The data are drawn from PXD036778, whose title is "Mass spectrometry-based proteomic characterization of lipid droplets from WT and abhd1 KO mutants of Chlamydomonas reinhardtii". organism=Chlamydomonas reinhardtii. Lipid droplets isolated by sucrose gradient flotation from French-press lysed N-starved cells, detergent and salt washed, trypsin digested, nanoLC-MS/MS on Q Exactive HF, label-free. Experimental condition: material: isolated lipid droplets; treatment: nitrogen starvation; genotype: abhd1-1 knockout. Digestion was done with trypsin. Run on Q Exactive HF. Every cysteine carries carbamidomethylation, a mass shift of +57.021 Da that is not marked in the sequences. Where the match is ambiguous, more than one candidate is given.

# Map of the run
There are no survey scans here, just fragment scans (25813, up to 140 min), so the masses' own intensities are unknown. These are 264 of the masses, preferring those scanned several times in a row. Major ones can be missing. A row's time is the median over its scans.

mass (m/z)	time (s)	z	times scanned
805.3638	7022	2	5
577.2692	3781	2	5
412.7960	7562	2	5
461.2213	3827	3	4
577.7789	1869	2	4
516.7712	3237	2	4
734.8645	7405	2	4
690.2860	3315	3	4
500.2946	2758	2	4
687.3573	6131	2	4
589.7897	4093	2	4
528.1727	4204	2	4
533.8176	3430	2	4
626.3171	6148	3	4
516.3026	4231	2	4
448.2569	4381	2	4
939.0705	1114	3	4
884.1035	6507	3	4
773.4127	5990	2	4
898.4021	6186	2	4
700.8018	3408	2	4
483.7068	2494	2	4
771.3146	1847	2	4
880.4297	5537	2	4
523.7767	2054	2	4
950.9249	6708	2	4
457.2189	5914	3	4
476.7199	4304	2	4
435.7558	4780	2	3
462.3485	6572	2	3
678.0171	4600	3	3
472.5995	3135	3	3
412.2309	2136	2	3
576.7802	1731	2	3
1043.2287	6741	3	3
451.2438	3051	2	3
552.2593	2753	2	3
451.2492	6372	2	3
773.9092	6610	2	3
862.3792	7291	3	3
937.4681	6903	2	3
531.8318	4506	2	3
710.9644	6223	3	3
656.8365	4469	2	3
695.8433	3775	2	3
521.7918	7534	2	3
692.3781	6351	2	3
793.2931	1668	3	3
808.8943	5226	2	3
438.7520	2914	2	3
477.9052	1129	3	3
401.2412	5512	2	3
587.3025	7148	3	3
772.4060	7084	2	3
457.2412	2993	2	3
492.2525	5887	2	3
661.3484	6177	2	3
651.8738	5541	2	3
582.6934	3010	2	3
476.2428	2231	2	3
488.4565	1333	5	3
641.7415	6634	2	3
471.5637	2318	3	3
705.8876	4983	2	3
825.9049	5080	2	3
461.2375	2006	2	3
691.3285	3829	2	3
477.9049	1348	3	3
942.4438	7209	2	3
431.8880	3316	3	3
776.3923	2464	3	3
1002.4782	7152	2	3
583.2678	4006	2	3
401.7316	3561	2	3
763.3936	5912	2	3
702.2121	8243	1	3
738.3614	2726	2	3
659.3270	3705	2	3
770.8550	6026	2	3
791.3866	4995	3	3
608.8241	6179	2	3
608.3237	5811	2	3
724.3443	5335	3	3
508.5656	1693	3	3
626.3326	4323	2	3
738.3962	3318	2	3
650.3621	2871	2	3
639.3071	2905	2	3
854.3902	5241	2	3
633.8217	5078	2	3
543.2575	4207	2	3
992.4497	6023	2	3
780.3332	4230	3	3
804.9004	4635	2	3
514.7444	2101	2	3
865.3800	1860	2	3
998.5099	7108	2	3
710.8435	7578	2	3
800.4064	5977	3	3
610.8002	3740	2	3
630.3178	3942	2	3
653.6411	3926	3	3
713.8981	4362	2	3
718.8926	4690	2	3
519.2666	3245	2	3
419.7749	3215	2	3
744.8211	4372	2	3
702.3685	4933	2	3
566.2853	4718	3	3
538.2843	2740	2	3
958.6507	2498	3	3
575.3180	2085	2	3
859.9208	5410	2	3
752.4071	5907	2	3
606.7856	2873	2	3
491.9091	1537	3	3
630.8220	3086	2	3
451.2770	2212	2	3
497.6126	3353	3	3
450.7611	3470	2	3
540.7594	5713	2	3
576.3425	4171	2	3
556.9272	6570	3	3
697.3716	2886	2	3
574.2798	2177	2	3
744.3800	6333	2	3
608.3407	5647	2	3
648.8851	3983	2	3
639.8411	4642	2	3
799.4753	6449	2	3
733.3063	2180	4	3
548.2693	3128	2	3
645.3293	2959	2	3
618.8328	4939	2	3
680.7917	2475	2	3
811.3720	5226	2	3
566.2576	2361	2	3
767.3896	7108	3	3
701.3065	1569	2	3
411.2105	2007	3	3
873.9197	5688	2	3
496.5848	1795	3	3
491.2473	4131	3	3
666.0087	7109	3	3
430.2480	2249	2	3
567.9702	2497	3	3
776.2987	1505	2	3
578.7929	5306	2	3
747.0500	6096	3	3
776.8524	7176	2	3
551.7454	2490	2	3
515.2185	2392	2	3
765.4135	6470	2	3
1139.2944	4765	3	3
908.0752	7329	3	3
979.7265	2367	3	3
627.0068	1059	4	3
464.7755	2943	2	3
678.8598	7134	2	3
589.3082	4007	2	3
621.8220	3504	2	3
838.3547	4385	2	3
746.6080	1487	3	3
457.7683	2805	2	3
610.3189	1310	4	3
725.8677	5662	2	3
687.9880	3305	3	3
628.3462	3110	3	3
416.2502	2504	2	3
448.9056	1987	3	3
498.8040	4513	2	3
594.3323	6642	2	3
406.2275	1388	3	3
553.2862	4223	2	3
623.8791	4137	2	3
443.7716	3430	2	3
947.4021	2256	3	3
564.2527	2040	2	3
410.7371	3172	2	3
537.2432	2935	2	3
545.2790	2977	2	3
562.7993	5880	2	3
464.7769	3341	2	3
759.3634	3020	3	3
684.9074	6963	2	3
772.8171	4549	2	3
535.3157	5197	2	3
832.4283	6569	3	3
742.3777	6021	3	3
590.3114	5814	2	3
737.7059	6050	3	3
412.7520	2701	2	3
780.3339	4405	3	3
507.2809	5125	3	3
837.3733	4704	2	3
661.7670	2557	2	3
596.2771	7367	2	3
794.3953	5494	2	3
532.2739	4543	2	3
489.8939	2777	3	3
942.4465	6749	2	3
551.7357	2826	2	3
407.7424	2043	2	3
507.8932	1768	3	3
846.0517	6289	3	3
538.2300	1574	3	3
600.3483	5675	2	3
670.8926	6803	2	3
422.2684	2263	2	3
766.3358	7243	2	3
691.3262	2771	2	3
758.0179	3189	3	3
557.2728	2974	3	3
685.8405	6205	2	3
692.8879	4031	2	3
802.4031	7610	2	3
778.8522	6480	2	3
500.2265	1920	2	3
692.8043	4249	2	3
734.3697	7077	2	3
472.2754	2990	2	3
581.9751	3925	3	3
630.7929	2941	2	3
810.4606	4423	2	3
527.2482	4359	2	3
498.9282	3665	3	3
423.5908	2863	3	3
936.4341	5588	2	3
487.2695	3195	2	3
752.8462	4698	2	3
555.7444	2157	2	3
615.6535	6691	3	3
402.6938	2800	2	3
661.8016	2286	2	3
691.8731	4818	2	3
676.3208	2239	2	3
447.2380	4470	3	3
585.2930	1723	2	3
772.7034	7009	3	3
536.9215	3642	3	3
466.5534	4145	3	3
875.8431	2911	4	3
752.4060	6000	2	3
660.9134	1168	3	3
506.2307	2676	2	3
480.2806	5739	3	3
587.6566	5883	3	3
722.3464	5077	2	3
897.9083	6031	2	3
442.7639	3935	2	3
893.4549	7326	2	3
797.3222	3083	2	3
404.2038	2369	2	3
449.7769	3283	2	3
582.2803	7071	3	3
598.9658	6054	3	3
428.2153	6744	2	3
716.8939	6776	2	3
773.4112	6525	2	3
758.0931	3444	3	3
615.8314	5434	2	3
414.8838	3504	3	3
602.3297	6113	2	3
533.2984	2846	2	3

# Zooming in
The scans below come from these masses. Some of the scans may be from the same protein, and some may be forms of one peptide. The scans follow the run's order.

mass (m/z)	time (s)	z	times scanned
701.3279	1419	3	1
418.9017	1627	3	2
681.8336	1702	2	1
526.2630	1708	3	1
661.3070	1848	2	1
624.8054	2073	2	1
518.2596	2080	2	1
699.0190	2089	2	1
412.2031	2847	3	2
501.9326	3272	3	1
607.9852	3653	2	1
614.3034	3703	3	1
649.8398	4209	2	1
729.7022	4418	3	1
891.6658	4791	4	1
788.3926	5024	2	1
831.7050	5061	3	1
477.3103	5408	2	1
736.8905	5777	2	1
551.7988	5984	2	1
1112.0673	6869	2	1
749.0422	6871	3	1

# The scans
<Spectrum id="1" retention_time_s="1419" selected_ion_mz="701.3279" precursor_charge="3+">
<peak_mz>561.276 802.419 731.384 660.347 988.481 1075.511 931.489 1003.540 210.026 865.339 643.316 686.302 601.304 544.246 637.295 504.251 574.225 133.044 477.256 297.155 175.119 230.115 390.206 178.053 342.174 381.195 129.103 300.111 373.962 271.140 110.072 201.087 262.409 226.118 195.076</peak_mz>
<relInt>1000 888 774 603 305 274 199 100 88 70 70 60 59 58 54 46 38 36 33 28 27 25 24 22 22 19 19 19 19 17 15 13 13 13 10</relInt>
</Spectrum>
Fragment annotation:
y1	175.119
y4	390.206
y5	504.251
y6	561.276
y7	660.347
y8	731.384
y9	802.419
y11	988.481
y12	1075.511
b2	230.115
b13 2+	686.302
y6-NH3	544.246
y7-NH3	643.316
b4-H2O	477.256
EA internal	201.087
VGN internal	271.140
imm. H	110.072
imm. C(cam)	133.044
Ranking:
* TQKHDGCLSSGEAAVGNTGGR, near certain, 99%

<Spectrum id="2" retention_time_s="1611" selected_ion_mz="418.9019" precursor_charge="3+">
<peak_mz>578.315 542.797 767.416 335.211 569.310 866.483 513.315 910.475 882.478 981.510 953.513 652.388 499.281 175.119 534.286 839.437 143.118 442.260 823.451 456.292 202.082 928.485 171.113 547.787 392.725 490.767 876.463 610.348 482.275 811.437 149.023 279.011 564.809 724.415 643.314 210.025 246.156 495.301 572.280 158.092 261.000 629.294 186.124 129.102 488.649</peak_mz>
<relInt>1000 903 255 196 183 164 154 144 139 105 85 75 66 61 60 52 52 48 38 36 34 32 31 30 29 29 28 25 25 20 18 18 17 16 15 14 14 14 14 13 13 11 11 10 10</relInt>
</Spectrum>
Fragment annotation:
y1	175.119
y2	246.156
y4	456.292
y5	513.315
y6 2+	335.211
y7 2+	392.725
y8 2+	442.260
y9 2+	499.281
y10 2+	542.797
y11 2+	578.315
b2	171.113
y1-NH3	158.092
y6-NH3	652.388
y7-NH3	767.416
y8-NH3	866.483
y9-NH3 2+	490.767
y10-NH3 2+	534.286
y11-H2O 2+	569.310
a2	143.118
SN internal	202.082
Ranking:
* VASNVDRGPLAR, near certain, 99%

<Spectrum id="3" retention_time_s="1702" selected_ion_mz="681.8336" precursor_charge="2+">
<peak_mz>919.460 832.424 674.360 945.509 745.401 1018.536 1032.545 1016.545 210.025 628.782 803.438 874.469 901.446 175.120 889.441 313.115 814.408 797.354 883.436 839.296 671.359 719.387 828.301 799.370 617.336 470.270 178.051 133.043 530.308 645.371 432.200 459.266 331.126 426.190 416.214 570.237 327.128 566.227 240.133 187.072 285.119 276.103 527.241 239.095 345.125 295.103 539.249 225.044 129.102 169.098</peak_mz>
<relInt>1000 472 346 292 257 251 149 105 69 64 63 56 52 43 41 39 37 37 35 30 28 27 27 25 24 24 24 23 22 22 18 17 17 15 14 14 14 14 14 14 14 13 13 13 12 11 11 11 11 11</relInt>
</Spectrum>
Fragment annotation:
y1	175.120
y5	459.266
y6	530.308
y7	617.336
y8	674.360
y9	745.401
y10	832.424
y11	919.460
y12	1032.545
b2	187.072
b4	331.126
y11-H2O	901.446
b4-H2O	313.115
Ranking:
* ADGSLSSAGSAGGAVR, near certain, 99%

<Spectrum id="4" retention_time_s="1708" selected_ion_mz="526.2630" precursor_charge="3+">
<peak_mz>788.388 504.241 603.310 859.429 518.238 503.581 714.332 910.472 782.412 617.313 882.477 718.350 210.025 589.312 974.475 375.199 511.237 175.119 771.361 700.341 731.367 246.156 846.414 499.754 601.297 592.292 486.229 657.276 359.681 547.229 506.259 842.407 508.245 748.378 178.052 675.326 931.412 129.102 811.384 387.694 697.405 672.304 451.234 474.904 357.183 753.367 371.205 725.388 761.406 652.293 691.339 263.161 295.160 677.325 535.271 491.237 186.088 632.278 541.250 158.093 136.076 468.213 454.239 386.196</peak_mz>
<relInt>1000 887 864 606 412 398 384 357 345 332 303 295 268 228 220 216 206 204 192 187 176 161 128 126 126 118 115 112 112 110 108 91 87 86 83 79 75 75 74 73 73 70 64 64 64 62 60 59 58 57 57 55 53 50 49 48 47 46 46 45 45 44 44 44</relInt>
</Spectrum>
Fragment annotation:
y1	175.119
y2	246.156
y3	375.199
y4	504.241
y5	603.310
y6	731.367
y7	788.388
y8	859.429
b3	371.205
b4	518.238
b5	617.313
b6	718.350
b6 2+	359.681
b8	846.414
b9	974.475
y1-NH3	158.093
y4-H2O	486.229
y7-NH3	771.361
y8-NH3	842.407
b4-CH4SO	454.239
b6-H2O	700.341
b7-H2O 2+	386.196
b8-CH4SO	782.412
b9-CH4SO	910.472
a5	589.312
GQ internal	186.088
Ranking:
* VRDM[+15.9949]VTAGQVEEAR, near certain, 99%

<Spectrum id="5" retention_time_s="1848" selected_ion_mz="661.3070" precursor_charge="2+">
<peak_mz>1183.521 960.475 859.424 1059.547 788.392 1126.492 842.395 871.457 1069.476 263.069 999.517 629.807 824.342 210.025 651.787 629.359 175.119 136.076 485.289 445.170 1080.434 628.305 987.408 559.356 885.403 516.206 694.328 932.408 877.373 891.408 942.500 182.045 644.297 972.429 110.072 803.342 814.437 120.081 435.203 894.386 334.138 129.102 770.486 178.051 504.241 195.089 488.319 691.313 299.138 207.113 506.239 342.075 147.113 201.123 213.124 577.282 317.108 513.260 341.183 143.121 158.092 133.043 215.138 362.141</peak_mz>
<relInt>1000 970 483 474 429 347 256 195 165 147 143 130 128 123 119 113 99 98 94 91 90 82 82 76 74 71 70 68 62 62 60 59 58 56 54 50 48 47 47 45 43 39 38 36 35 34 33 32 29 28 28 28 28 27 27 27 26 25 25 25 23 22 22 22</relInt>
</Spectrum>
Relative to scan 4, this peptide measures about 255.17 Da lighter. The peaks in common include scan 4's y1, y4, y7 and y8. Moved by the same mass: scan 4's b4 to 263.069 (b2 here), b5 to 362.141 (b3 here).
Fragment annotation:
y1	175.119
y4	504.241
y7	788.392
y8	859.424
y9	960.475
y10	1059.547
b2	263.069
b3	362.141
y1-NH3	158.092
y8-NH3	842.395
b4-H2O	445.170
b5-H2O	516.206
VT internal	201.123
Ranking:
* DM[+15.9949]VTAGQVEEAR, near certain, 99%

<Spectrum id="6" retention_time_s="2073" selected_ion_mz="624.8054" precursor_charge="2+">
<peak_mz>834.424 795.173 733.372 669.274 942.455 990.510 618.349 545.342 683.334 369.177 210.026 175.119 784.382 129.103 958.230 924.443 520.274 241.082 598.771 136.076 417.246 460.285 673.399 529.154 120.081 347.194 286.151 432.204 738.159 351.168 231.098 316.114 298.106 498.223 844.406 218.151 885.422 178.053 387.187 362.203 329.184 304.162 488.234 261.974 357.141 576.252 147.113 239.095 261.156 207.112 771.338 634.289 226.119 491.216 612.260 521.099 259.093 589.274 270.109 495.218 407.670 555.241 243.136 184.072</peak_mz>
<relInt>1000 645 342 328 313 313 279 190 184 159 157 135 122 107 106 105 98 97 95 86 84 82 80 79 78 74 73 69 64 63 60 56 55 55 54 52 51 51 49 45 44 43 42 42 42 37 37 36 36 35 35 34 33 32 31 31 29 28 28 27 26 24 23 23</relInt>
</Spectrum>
Fragment annotation:
y1	147.113
y2	218.151
y3	347.194
y4	460.285
y6	618.349
y7	733.372
y8	834.424
y10	990.510
b2	259.093
b3	316.114
y1-H2O	129.103
y3-H2O	329.184
b2-H2O	241.082
b3-H2O	298.106
b5-H2O	498.223
a2	231.098
EGVT internal	387.187
Ranking:
* EEGVTDSALEAK, very likely, 90%

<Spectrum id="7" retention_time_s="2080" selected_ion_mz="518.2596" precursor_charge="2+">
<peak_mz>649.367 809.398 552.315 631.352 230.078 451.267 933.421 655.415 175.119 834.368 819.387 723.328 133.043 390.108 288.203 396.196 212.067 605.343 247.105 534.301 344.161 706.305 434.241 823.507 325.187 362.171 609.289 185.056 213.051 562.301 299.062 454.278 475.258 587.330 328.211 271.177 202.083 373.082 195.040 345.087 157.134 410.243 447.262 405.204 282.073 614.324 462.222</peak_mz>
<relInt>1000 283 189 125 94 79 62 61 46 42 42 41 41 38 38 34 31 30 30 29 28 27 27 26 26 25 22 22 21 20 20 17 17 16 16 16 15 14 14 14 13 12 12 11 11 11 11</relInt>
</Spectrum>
Fragment annotation:
y4	462.222
y5	609.289
y6	723.328
y6 2+	362.171
y6-NH3	706.305
y7-NH3	834.368
a2	157.134
Ranking:
* ALQNFDEAK, likely, 70%
* something unlisted, long shot, 30%

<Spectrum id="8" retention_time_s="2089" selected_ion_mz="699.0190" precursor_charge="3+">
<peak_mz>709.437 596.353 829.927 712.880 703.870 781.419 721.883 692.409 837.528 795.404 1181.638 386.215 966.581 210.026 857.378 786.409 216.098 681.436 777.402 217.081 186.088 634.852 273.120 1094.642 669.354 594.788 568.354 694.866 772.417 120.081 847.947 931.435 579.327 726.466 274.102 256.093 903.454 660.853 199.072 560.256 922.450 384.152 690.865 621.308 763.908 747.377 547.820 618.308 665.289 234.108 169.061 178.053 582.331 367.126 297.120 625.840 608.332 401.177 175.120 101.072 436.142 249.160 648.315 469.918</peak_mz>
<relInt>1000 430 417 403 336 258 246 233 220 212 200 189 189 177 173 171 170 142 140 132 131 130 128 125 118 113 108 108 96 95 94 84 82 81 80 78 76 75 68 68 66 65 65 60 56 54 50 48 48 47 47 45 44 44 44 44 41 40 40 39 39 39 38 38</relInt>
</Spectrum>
Fragment annotation:
y2	234.108
b3	386.215
b5	596.353
b6	709.437
b7	837.528
b8	966.581
b9	1094.642
b9 2+	547.820
b11 2+	634.852
b13 2+	721.883
y2-H2O	216.098
y2-NH3	217.081
y3-H2O	273.120
y3-NH3	274.102
y4-H2O	401.177
b5-NH3	579.327
b6-NH3	692.409
b10-H2O 2+	582.331
b11-H2O 2+	625.840
b12-H2O 2+	669.354
b13-H2O 2+	712.880
b14-H2O 2+	786.409
b15-H2O 2+	829.927
a1	101.072
a5	568.354
QG internal	186.088
imm. F	120.081
Ranking:
* QTRPILKEQSSSSFSQGQS, near certain, 99%

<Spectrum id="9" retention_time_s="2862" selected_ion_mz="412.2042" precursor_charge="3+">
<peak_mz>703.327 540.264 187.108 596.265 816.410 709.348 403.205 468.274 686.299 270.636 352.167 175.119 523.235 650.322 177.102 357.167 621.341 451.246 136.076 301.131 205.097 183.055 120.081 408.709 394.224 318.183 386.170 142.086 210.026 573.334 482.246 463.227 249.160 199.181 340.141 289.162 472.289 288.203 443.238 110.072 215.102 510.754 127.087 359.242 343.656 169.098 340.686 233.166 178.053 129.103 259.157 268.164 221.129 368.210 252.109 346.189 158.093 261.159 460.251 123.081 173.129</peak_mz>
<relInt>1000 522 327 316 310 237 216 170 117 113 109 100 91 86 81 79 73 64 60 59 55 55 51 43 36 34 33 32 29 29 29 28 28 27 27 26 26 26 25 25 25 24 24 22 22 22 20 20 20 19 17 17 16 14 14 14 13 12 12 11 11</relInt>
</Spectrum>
Fragment annotation:
y1	175.119
y2	289.162
y3	403.205
y4	540.264
y4 2+	270.636
y5	703.327
y5 2+	352.167
y6	816.410
y6 2+	408.709
y7 2+	482.246
y8 2+	510.754
b2	215.102
y1-NH3	158.093
y4-NH3	523.235
y5-NH3	686.299
y5-NH3 2+	343.656
a2	187.108
GF-CO internal	177.102
GF internal	205.097
FI-CO internal	233.166
HN internal	252.109
FI internal	261.159
YH internal	301.131
GFI internal	318.183
imm. H	110.072
imm. F	120.081
imm. Y	136.076
Ranking:
* DVGFIYHNNR, near certain, 99%

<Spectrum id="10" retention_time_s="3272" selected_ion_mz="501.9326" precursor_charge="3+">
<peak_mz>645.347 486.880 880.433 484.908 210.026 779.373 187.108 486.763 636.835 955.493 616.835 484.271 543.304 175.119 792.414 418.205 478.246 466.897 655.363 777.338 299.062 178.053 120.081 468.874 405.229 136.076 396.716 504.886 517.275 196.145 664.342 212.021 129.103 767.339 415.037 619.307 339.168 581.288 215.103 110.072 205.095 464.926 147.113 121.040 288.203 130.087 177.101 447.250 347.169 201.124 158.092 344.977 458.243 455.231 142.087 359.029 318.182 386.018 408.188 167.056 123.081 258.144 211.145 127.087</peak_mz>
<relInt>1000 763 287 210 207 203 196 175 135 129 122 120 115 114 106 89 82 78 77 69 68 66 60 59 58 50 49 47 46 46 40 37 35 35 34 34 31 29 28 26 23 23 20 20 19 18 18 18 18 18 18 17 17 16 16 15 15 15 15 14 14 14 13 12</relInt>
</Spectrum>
Relative to scan 9, the neutral mass is about 269.19 Da heavier. Shared peaks include that scan's b2 and y1. Shifted by that mass, divided by the ion's charge: that scan's y4 2+ to 405.229 (y6 2+ here), y5 2+ to 486.763 (y7 2+ here), y6 2+ to 543.304 (y8 2+ here), y7 2+ to 616.835 (y9 2+ here), y8 2+ to 645.347 (y10 2+ here).
Fragment annotation:
y1	175.119
y2	288.203
y6 2+	405.229
y7 2+	486.763
y8 2+	543.304
y9 2+	616.835
y10 2+	645.347
b2	215.103
y1-NH3	158.092
y5-NH3	655.363
y6-NH3 2+	396.716
y7-NH3	955.493
y7-NH3 2+	478.246
y10-NH3 2+	636.835
a2	187.108
GF-CO internal	177.101
GF internal	205.095
GFI internal	318.182
imm. H	110.072
imm. F	120.081
imm. Y	136.076
Ranking:
* DVGFIYHNNRLR, near certain, 99%

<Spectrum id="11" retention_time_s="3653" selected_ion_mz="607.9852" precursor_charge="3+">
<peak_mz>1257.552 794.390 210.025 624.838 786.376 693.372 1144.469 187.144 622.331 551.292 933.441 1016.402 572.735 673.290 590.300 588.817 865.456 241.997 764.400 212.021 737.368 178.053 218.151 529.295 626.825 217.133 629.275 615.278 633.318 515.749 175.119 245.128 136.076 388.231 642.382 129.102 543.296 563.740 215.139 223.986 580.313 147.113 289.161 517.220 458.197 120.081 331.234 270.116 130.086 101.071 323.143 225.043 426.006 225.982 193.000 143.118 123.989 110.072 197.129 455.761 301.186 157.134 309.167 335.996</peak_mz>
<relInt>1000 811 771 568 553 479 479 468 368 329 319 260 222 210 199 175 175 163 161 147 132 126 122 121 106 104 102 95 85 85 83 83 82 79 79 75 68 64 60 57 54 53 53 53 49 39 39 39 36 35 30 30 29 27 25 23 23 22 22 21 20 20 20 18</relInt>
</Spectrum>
Fragment annotation:
y1	175.119
y3	289.161
y4	388.231
y5	551.292
y6	622.331
y7	693.372
y8	764.400
y9	865.456
y12 2+	590.300
b5	529.295
b6	642.382
b13-H2O 2+	626.825
imm. Q	101.071
imm. Y	136.076
Ranking:
* KETVALQGETAAAYVGGR at M+1, likely, 65%
* KETVALQ[+0.9840]GETAAAYVGGR, long shot, 20%
Deamidation and a 13C precursor both add about 1 Da.

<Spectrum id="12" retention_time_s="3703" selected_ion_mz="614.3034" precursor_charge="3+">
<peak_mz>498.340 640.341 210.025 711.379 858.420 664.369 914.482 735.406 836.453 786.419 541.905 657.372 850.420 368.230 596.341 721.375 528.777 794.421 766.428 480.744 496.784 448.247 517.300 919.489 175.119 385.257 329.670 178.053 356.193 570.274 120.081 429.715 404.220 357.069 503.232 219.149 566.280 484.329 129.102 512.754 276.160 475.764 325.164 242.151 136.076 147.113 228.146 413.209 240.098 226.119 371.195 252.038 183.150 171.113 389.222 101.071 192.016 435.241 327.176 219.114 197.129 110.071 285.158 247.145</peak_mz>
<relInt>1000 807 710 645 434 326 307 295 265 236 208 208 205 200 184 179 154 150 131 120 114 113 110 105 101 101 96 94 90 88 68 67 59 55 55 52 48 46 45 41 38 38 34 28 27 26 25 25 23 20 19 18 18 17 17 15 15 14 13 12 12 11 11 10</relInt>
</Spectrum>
Fragment annotation:
y1	147.113
y2	276.160
y3	404.220
y4	517.300
y5	664.369
y6	735.406
y7	836.453
b2	228.146
b6	640.341
b7	711.379
b7 2+	356.193
b8	858.420
b8 2+	429.715
b9 2+	503.232
y1-H2O	129.102
y8-CH4SO	919.489
b8-CH4SO	794.421
LQE internal	371.195
FLQ internal	389.222
imm. Q	101.071
imm. F	120.081
Ranking:
* ARPLSDAM[+15.9949]M[+15.9949]TAFLQEK, near certain, 99%

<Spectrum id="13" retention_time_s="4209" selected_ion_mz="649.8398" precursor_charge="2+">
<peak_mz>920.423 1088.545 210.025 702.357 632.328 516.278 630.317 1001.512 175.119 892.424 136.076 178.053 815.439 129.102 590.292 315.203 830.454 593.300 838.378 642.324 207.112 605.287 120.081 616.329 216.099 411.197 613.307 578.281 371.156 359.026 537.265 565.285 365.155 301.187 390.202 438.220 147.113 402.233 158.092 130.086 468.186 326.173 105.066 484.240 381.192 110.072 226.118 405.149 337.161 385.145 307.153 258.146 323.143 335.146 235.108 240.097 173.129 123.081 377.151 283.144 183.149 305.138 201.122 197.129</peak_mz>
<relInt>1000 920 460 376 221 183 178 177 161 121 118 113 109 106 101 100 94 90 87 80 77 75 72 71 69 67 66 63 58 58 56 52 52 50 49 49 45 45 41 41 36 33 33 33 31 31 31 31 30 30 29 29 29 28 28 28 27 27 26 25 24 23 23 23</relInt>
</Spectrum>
Fragment annotation:
y1	147.113
y3	315.203
y4	402.233
y6	516.278
y7	702.357
y8	815.439
y10	1001.512
y11	1088.545
y12 2+	593.300
b5	484.240
y1-H2O	129.102
y1-NH3	130.086
y2-NH3	201.122
a2	183.149
PSGE internal	371.156
Ranking:
* IPSGELWGGSPAK, near certain, 99%

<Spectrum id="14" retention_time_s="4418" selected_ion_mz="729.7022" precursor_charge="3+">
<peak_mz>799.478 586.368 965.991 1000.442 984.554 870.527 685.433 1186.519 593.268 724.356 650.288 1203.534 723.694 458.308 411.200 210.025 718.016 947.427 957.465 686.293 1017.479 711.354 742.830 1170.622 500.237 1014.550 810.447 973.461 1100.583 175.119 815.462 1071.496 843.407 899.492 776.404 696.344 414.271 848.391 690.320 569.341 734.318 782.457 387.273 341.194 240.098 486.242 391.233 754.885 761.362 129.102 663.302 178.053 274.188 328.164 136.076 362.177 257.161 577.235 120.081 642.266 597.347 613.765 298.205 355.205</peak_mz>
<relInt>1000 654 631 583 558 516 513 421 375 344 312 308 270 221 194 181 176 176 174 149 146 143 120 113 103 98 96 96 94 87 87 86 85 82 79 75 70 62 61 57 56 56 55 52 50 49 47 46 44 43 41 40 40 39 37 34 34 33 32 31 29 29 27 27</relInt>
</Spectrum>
Fragment annotation:
y1	175.119
y2	274.188
y3	387.273
y4	458.308
y5	586.368
y6	685.433
y7	799.478
y8	870.527
y9	984.554
y11	1170.622
y17 2+	965.991
b3	328.164
b8	1017.479
b10	1203.534
b17 2+	957.465
y2-NH3	257.161
y5-NH3	569.341
y7-NH3	782.457
b2-NH3	240.098
b6-H2O 2+	362.177
b8-NH3	1000.442
b8-H2O 2+	500.237
b9-NH3	1071.496
b10-NH3	1186.519
b10-H2O 2+	593.268
b11-H2O 2+	650.288
b12-NH3 2+	686.293
b13-H2O 2+	742.830
parent-H2O 3+	723.694
imm. F	120.081
Ranking:
* QQAQREFEADNANVQALVR, near certain, 99%

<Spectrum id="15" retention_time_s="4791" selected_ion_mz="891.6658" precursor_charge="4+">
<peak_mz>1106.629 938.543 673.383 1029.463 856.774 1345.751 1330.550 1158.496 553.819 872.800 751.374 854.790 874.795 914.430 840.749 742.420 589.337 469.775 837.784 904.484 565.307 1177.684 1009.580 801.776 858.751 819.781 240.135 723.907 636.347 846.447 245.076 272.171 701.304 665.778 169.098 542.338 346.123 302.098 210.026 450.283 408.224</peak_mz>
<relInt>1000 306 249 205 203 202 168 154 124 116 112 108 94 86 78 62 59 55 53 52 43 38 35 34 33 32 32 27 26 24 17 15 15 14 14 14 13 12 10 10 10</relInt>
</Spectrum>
Fragment annotation:
y2	272.171
y5	542.338
y7	742.420
y9	938.543
y9 2+	469.775
y10	1009.580
y11	1106.629
y11 2+	553.819
y12	1177.684
y12 2+	589.337
y14	1345.751
y14 2+	673.383
y15 2+	723.907
b4	450.283
b5	565.307
b6	636.347
b7	751.374
b8	914.430
b9	1029.463
b10	1158.496
b12	1330.550
b12 2+	665.778
b13 2+	701.304
PA internal	169.098
PAA internal	240.135
DE internal	245.076
DAD internal	302.098
DET internal	346.123
PAAPA internal	408.224
Ranking:
* RPPVDADYDEGDADDELDETPAAPAPVAEAAKPR, near certain, 99%

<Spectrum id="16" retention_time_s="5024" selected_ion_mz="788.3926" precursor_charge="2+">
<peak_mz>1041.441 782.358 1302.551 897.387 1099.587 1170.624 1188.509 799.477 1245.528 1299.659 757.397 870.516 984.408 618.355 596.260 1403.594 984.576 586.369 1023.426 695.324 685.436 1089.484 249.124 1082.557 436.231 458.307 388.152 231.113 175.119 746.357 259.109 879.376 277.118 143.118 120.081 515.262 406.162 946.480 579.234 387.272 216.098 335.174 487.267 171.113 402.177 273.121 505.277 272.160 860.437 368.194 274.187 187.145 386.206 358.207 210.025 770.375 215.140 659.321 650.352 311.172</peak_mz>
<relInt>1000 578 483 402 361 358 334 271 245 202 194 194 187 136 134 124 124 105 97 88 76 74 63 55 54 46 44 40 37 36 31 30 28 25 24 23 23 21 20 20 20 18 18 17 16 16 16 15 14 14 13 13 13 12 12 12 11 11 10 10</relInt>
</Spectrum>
Compared with scan 14, the neutral mass is about 611.31 Da lighter. Recurring here: that scan's y2, y3, y4, y5, y6, y7, y8 and y11. Moved by the same mass: that scan's b8 to 406.162 (b3 here).
Fragment annotation:
y1	175.119
y2	274.187
y3	387.272
y4	458.307
y5	586.369
y6	685.436
y7	799.477
y8	870.516
y10	1099.587
y11	1170.624
y12	1299.659
b2	277.118
b3	406.162
y10-NH3	1082.557
b2-H2O	259.109
b3-H2O	388.152
a2	249.124
imm. F	120.081
Ranking:
* EFEADNANVQALVR, near certain, 99%

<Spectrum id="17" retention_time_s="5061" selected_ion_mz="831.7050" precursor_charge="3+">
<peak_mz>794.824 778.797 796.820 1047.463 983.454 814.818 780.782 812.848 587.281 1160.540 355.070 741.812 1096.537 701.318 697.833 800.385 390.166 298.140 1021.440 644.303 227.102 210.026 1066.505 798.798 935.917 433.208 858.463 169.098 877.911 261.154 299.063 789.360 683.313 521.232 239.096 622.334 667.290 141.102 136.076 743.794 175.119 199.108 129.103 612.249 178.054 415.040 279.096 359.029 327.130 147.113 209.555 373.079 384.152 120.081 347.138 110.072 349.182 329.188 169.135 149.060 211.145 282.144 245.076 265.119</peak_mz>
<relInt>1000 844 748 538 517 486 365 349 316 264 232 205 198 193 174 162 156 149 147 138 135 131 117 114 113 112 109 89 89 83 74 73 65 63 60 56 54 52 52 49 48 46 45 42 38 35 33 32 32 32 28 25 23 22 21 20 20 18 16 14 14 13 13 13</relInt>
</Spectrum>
Fragment annotation:
y1	147.113
y3	261.154
y5	433.208
y7	587.281
y8	644.303
y9	701.318
y12	1047.463
y13	1160.540
y18 2+	877.911
b2	169.098
b3	298.140
b11 2+	667.290
y1-H2O	129.103
y9-H2O	683.313
y12-CH4SO	983.454
y13-CH4SO	1096.537
a2	141.102
PGGD internal	327.130
AM[+15.9949]Q internal	347.138
PGGDG internal	384.152
PEY internal	390.166
imm. H	110.072
imm. Y	136.076
Ranking:
* APEYYDEIQSHIAM[+15.9949]QGGPGGDGGK, very likely, 90%

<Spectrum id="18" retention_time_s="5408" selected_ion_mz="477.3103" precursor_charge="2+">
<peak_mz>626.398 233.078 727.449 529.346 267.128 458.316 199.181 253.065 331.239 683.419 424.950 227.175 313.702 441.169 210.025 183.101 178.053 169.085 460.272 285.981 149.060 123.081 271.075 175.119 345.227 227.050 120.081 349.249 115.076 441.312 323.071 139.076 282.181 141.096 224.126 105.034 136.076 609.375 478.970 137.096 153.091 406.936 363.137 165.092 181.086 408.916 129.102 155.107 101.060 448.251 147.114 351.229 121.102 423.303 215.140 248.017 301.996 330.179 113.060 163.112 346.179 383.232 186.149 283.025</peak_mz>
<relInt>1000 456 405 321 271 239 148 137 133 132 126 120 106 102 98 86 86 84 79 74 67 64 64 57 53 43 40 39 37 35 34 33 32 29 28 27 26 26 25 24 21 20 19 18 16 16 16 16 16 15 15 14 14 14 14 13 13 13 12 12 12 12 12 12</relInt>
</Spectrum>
Fragment annotation:
y1	175.119
y3	345.227
y4	458.316
y5	529.346
y6	626.398
y6 2+	313.702
y7	727.449
b2	227.175
y6-NH3	609.375
a2	199.181
LT internal	215.140
PAL internal	282.181
LTPA internal	383.232
Ranking:
* LLTPALLGR, near certain, 99%

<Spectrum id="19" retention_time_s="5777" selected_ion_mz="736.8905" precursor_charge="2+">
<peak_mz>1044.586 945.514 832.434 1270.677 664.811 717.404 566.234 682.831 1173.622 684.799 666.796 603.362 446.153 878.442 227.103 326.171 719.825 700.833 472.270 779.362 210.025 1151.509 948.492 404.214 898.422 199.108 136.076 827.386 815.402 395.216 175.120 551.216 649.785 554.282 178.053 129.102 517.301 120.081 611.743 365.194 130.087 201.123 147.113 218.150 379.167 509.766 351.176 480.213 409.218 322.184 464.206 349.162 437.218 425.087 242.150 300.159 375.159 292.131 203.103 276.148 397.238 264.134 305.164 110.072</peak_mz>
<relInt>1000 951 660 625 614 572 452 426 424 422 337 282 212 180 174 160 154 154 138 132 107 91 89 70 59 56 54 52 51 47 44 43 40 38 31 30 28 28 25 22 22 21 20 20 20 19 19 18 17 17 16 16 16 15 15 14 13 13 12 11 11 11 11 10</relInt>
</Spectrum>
Fragment annotation:
y1	175.120
y2	322.184
y5	603.362
y6	717.404
y7	832.434
y8	945.514
y9	1044.586
y10	1173.622
y11	1270.677
b2	203.103
b3	300.159
y2-NH3	305.164
y7-NH3	815.402
TP internal	199.108
PE internal	227.103
PEV internal	326.171
PEVID internal	554.282
imm. F	120.081
Ranking:
* TTPEVIDNPALFR, near certain, 99%

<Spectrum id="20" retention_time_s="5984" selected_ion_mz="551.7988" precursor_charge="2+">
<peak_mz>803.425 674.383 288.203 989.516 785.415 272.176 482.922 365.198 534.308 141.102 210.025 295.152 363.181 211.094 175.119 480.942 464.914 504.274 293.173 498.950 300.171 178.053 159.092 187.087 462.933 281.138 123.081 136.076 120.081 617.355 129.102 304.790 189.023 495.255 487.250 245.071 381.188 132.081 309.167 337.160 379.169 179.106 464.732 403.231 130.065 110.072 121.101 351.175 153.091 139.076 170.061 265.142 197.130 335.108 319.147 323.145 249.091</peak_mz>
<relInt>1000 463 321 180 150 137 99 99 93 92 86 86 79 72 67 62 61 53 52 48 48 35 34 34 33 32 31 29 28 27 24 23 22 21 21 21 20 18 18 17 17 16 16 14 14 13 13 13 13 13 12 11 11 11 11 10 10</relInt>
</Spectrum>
Fragment annotation:
y1	175.119
y2	288.203
y3	403.231
y4	504.274
y5	617.355
y6	674.383
y7	803.425
y8	989.516
y8 2+	495.255
b2	300.171
y4-NH3	487.250
y7-H2O	785.415
a2	272.176
imm. W	159.092
Ranking:
* LWEGLTDIR, near certain, 99%

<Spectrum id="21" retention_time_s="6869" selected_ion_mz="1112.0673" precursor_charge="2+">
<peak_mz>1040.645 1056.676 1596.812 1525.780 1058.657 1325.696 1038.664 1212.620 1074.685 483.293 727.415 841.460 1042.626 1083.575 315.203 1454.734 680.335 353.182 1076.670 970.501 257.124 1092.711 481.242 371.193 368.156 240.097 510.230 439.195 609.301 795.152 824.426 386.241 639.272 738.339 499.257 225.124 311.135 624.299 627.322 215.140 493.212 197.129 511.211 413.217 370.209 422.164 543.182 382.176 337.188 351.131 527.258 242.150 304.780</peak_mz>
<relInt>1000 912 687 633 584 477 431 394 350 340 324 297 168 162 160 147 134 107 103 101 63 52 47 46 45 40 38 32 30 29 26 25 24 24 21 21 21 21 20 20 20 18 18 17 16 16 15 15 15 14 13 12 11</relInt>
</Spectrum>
Fragment annotation:
y3	315.203
y4	386.241
y5	483.293
y7	727.415
y8	841.460
y9	970.501
y10	1083.575
y11	1212.620
y12	1325.696
y13	1454.734
y14	1525.780
y15	1596.812
b3	371.193
b4	499.257
b5	627.322
y8-NH3	824.426
b2-H2O	225.124
b3-H2O	353.182
b4-H2O	481.242
b5-H2O	609.301
b6-H2O	680.335
a2	215.140
LQ internal	242.150
QQ internal	257.124
PAPA internal	337.188
LQQ internal	370.209
PFPA internal	413.217
Ranking:
* ELQQQAAELEIENPFPAPAK, near certain, 99%

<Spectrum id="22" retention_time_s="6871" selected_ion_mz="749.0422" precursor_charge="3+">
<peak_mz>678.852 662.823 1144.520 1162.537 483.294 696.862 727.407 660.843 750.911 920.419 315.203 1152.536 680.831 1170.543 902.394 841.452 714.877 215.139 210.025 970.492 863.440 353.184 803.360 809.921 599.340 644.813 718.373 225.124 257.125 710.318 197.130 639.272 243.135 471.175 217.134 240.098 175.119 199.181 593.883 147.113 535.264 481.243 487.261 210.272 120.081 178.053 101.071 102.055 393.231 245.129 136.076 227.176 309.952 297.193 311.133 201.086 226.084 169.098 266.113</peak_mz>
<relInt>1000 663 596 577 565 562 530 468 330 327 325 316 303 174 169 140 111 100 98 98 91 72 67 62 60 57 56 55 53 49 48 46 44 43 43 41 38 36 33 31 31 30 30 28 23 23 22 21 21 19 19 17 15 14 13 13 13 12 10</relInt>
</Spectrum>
Compared with scan 21, this peptide measures about 21.98 Da heavier. Recurring here: that scan's y3, y5, y7, y8 and y9.
Fragment annotation:
y1	147.113
y3	315.203
y5	483.294
y7	727.407
y8	841.452
y9	970.492
y15 2+	809.921
b2	243.135
b8	920.419
b10	1162.537
y3-H2O	297.193
b2-H2O	225.124
b3-H2O	353.184
b4-H2O	481.243
b8-H2O	902.394
b10-H2O	1144.520
a1	102.055
a2	215.139
PA internal	169.098
PF-CO internal	217.134
PF internal	245.129
QQ internal	257.125
imm. Q	101.071
imm. F	120.081
Ranking:
* ELQQQAAELEIENPFPAPAK and a sodium ion in place of a proton (+21.982 Da), position not fixed by the fragments, very likely, 90%

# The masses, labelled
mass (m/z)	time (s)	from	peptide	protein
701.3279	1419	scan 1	TQKHDGCLSSGEAAVGNTGGR	AB hydrolase-1 domain-containing protein (A0A2K3D289)
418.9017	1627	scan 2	VASNVDRGPLAR	Putative NADH:ubiquinone oxidoreductase 17.8 kDa subunit (Q6V505)
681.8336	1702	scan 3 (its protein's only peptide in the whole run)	ADGSLSSAGSAGGAVR	Hydroxyproline O-arabinosyltransferase-like domain-containing protein (A8J175) (rests on one peptide)
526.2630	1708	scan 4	VRDM[+15.9949]VTAGQVEEAR	Proton pump-interactor 1 (A0A2K3DYI3)
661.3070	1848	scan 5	DM[+15.9949]VTAGQVEEAR	Proton pump-interactor 1 (A0A2K3DYI3)
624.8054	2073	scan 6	EEGVTDSALEAK	Peroxisomal biogenesis factor 11 (A0A2K3D6X8)
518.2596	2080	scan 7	ALQNFDEAK (uncertain)	Uncharacterized protein (A8IVN6), if the peptide is right
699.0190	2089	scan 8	QTRPILKEQSSSSFSQGQS	KRT16 of Homo sapiens (or a close relative), a contaminant
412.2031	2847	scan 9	DVGFIYHNNR	Putative NADH:ubiquinone oxidoreductase 17.8 kDa subunit (Q6V505)
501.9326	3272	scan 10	DVGFIYHNNRLR	Putative NADH:ubiquinone oxidoreductase 17.8 kDa subunit (Q6V505)
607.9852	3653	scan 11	KETVALQGETAAAYVGGR at M+1 (uncertain)	AB hydrolase-1 domain-containing protein (A0A2K3D289)
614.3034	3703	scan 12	ARPLSDAM[+15.9949]M[+15.9949]TAFLQEK	AB hydrolase-1 domain-containing protein (A0A2K3D289)
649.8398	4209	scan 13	IPSGELWGGSPAK	Uncharacterized protein (A8JFK6)
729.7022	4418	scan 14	QQAQREFEADNANVQALVR	Uncharacterized protein (A8IVN6)
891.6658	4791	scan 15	RPPVDADYDEGDADDELDETPAAPAPVAEAAKPR	Proton pump-interactor 1 (A0A2K3DYI3)
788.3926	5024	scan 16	EFEADNANVQALVR	Uncharacterized protein (A8IVN6)
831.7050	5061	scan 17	APEYYDEIQSHIAM[+15.9949]QGGPGGDGGK	Uncharacterized protein (A8IVN6)
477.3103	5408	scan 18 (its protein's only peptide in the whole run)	LLTPALLGR	Uncharacterized protein (A0A2K3CQY6) (rests on one peptide)
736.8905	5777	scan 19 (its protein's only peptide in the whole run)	TTPEVIDNPALFR	CCR4-NOT transcription complex subunit 3 (A0A2K3DUR5) (rests on one peptide)
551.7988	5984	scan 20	LWEGLTDIR	AB hydrolase-1 domain-containing protein (A0A2K3D289)
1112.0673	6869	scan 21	ELQQQAAELEIENPFPAPAK	Putative NADH:ubiquinone oxidoreductase 17.8 kDa subunit (Q6V505)
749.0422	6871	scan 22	ELQQQAAELEIENPFPAPAK, carrying a sodium ion in place of a proton (+21.982 Da) at an undetermined site	Putative NADH:ubiquinone oxidoreductase 17.8 kDa subunit (Q6V505)

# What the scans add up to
- Scans 1, 11, 12 and 20: 4 peptides of AB hydrolase-1 domain-containing protein (CHLRE_12g489200v5, A0A2K3D289). These scans cover residues 199-219, 228-245 and 418-442 of its 622 residues.
- Scans 2, 9, 10, 21 and 22: 4 peptides of Putative NADH:ubiquinone oxidoreductase 17.8 kDa subunit (CHLRE_12g555150v5, Q6V505). These scans cover residues 104-115 and 118-149 of its 155 residues.
- Scans 4, 5 and 15: 3 peptides of Proton pump-interactor 1 (CHLRE_03g194350v5, A0A2K3DYI3). These scans cover residues 310-323 and 427-460 of its 652 residues.
- Scans 14, 16 and 17: 3 peptides of Uncharacterized protein (CHLRE_12g534600v5, A8IVN6). These scans cover residues 19-37 and 133-156 of its 201 residues. Scan 7 may belong here too.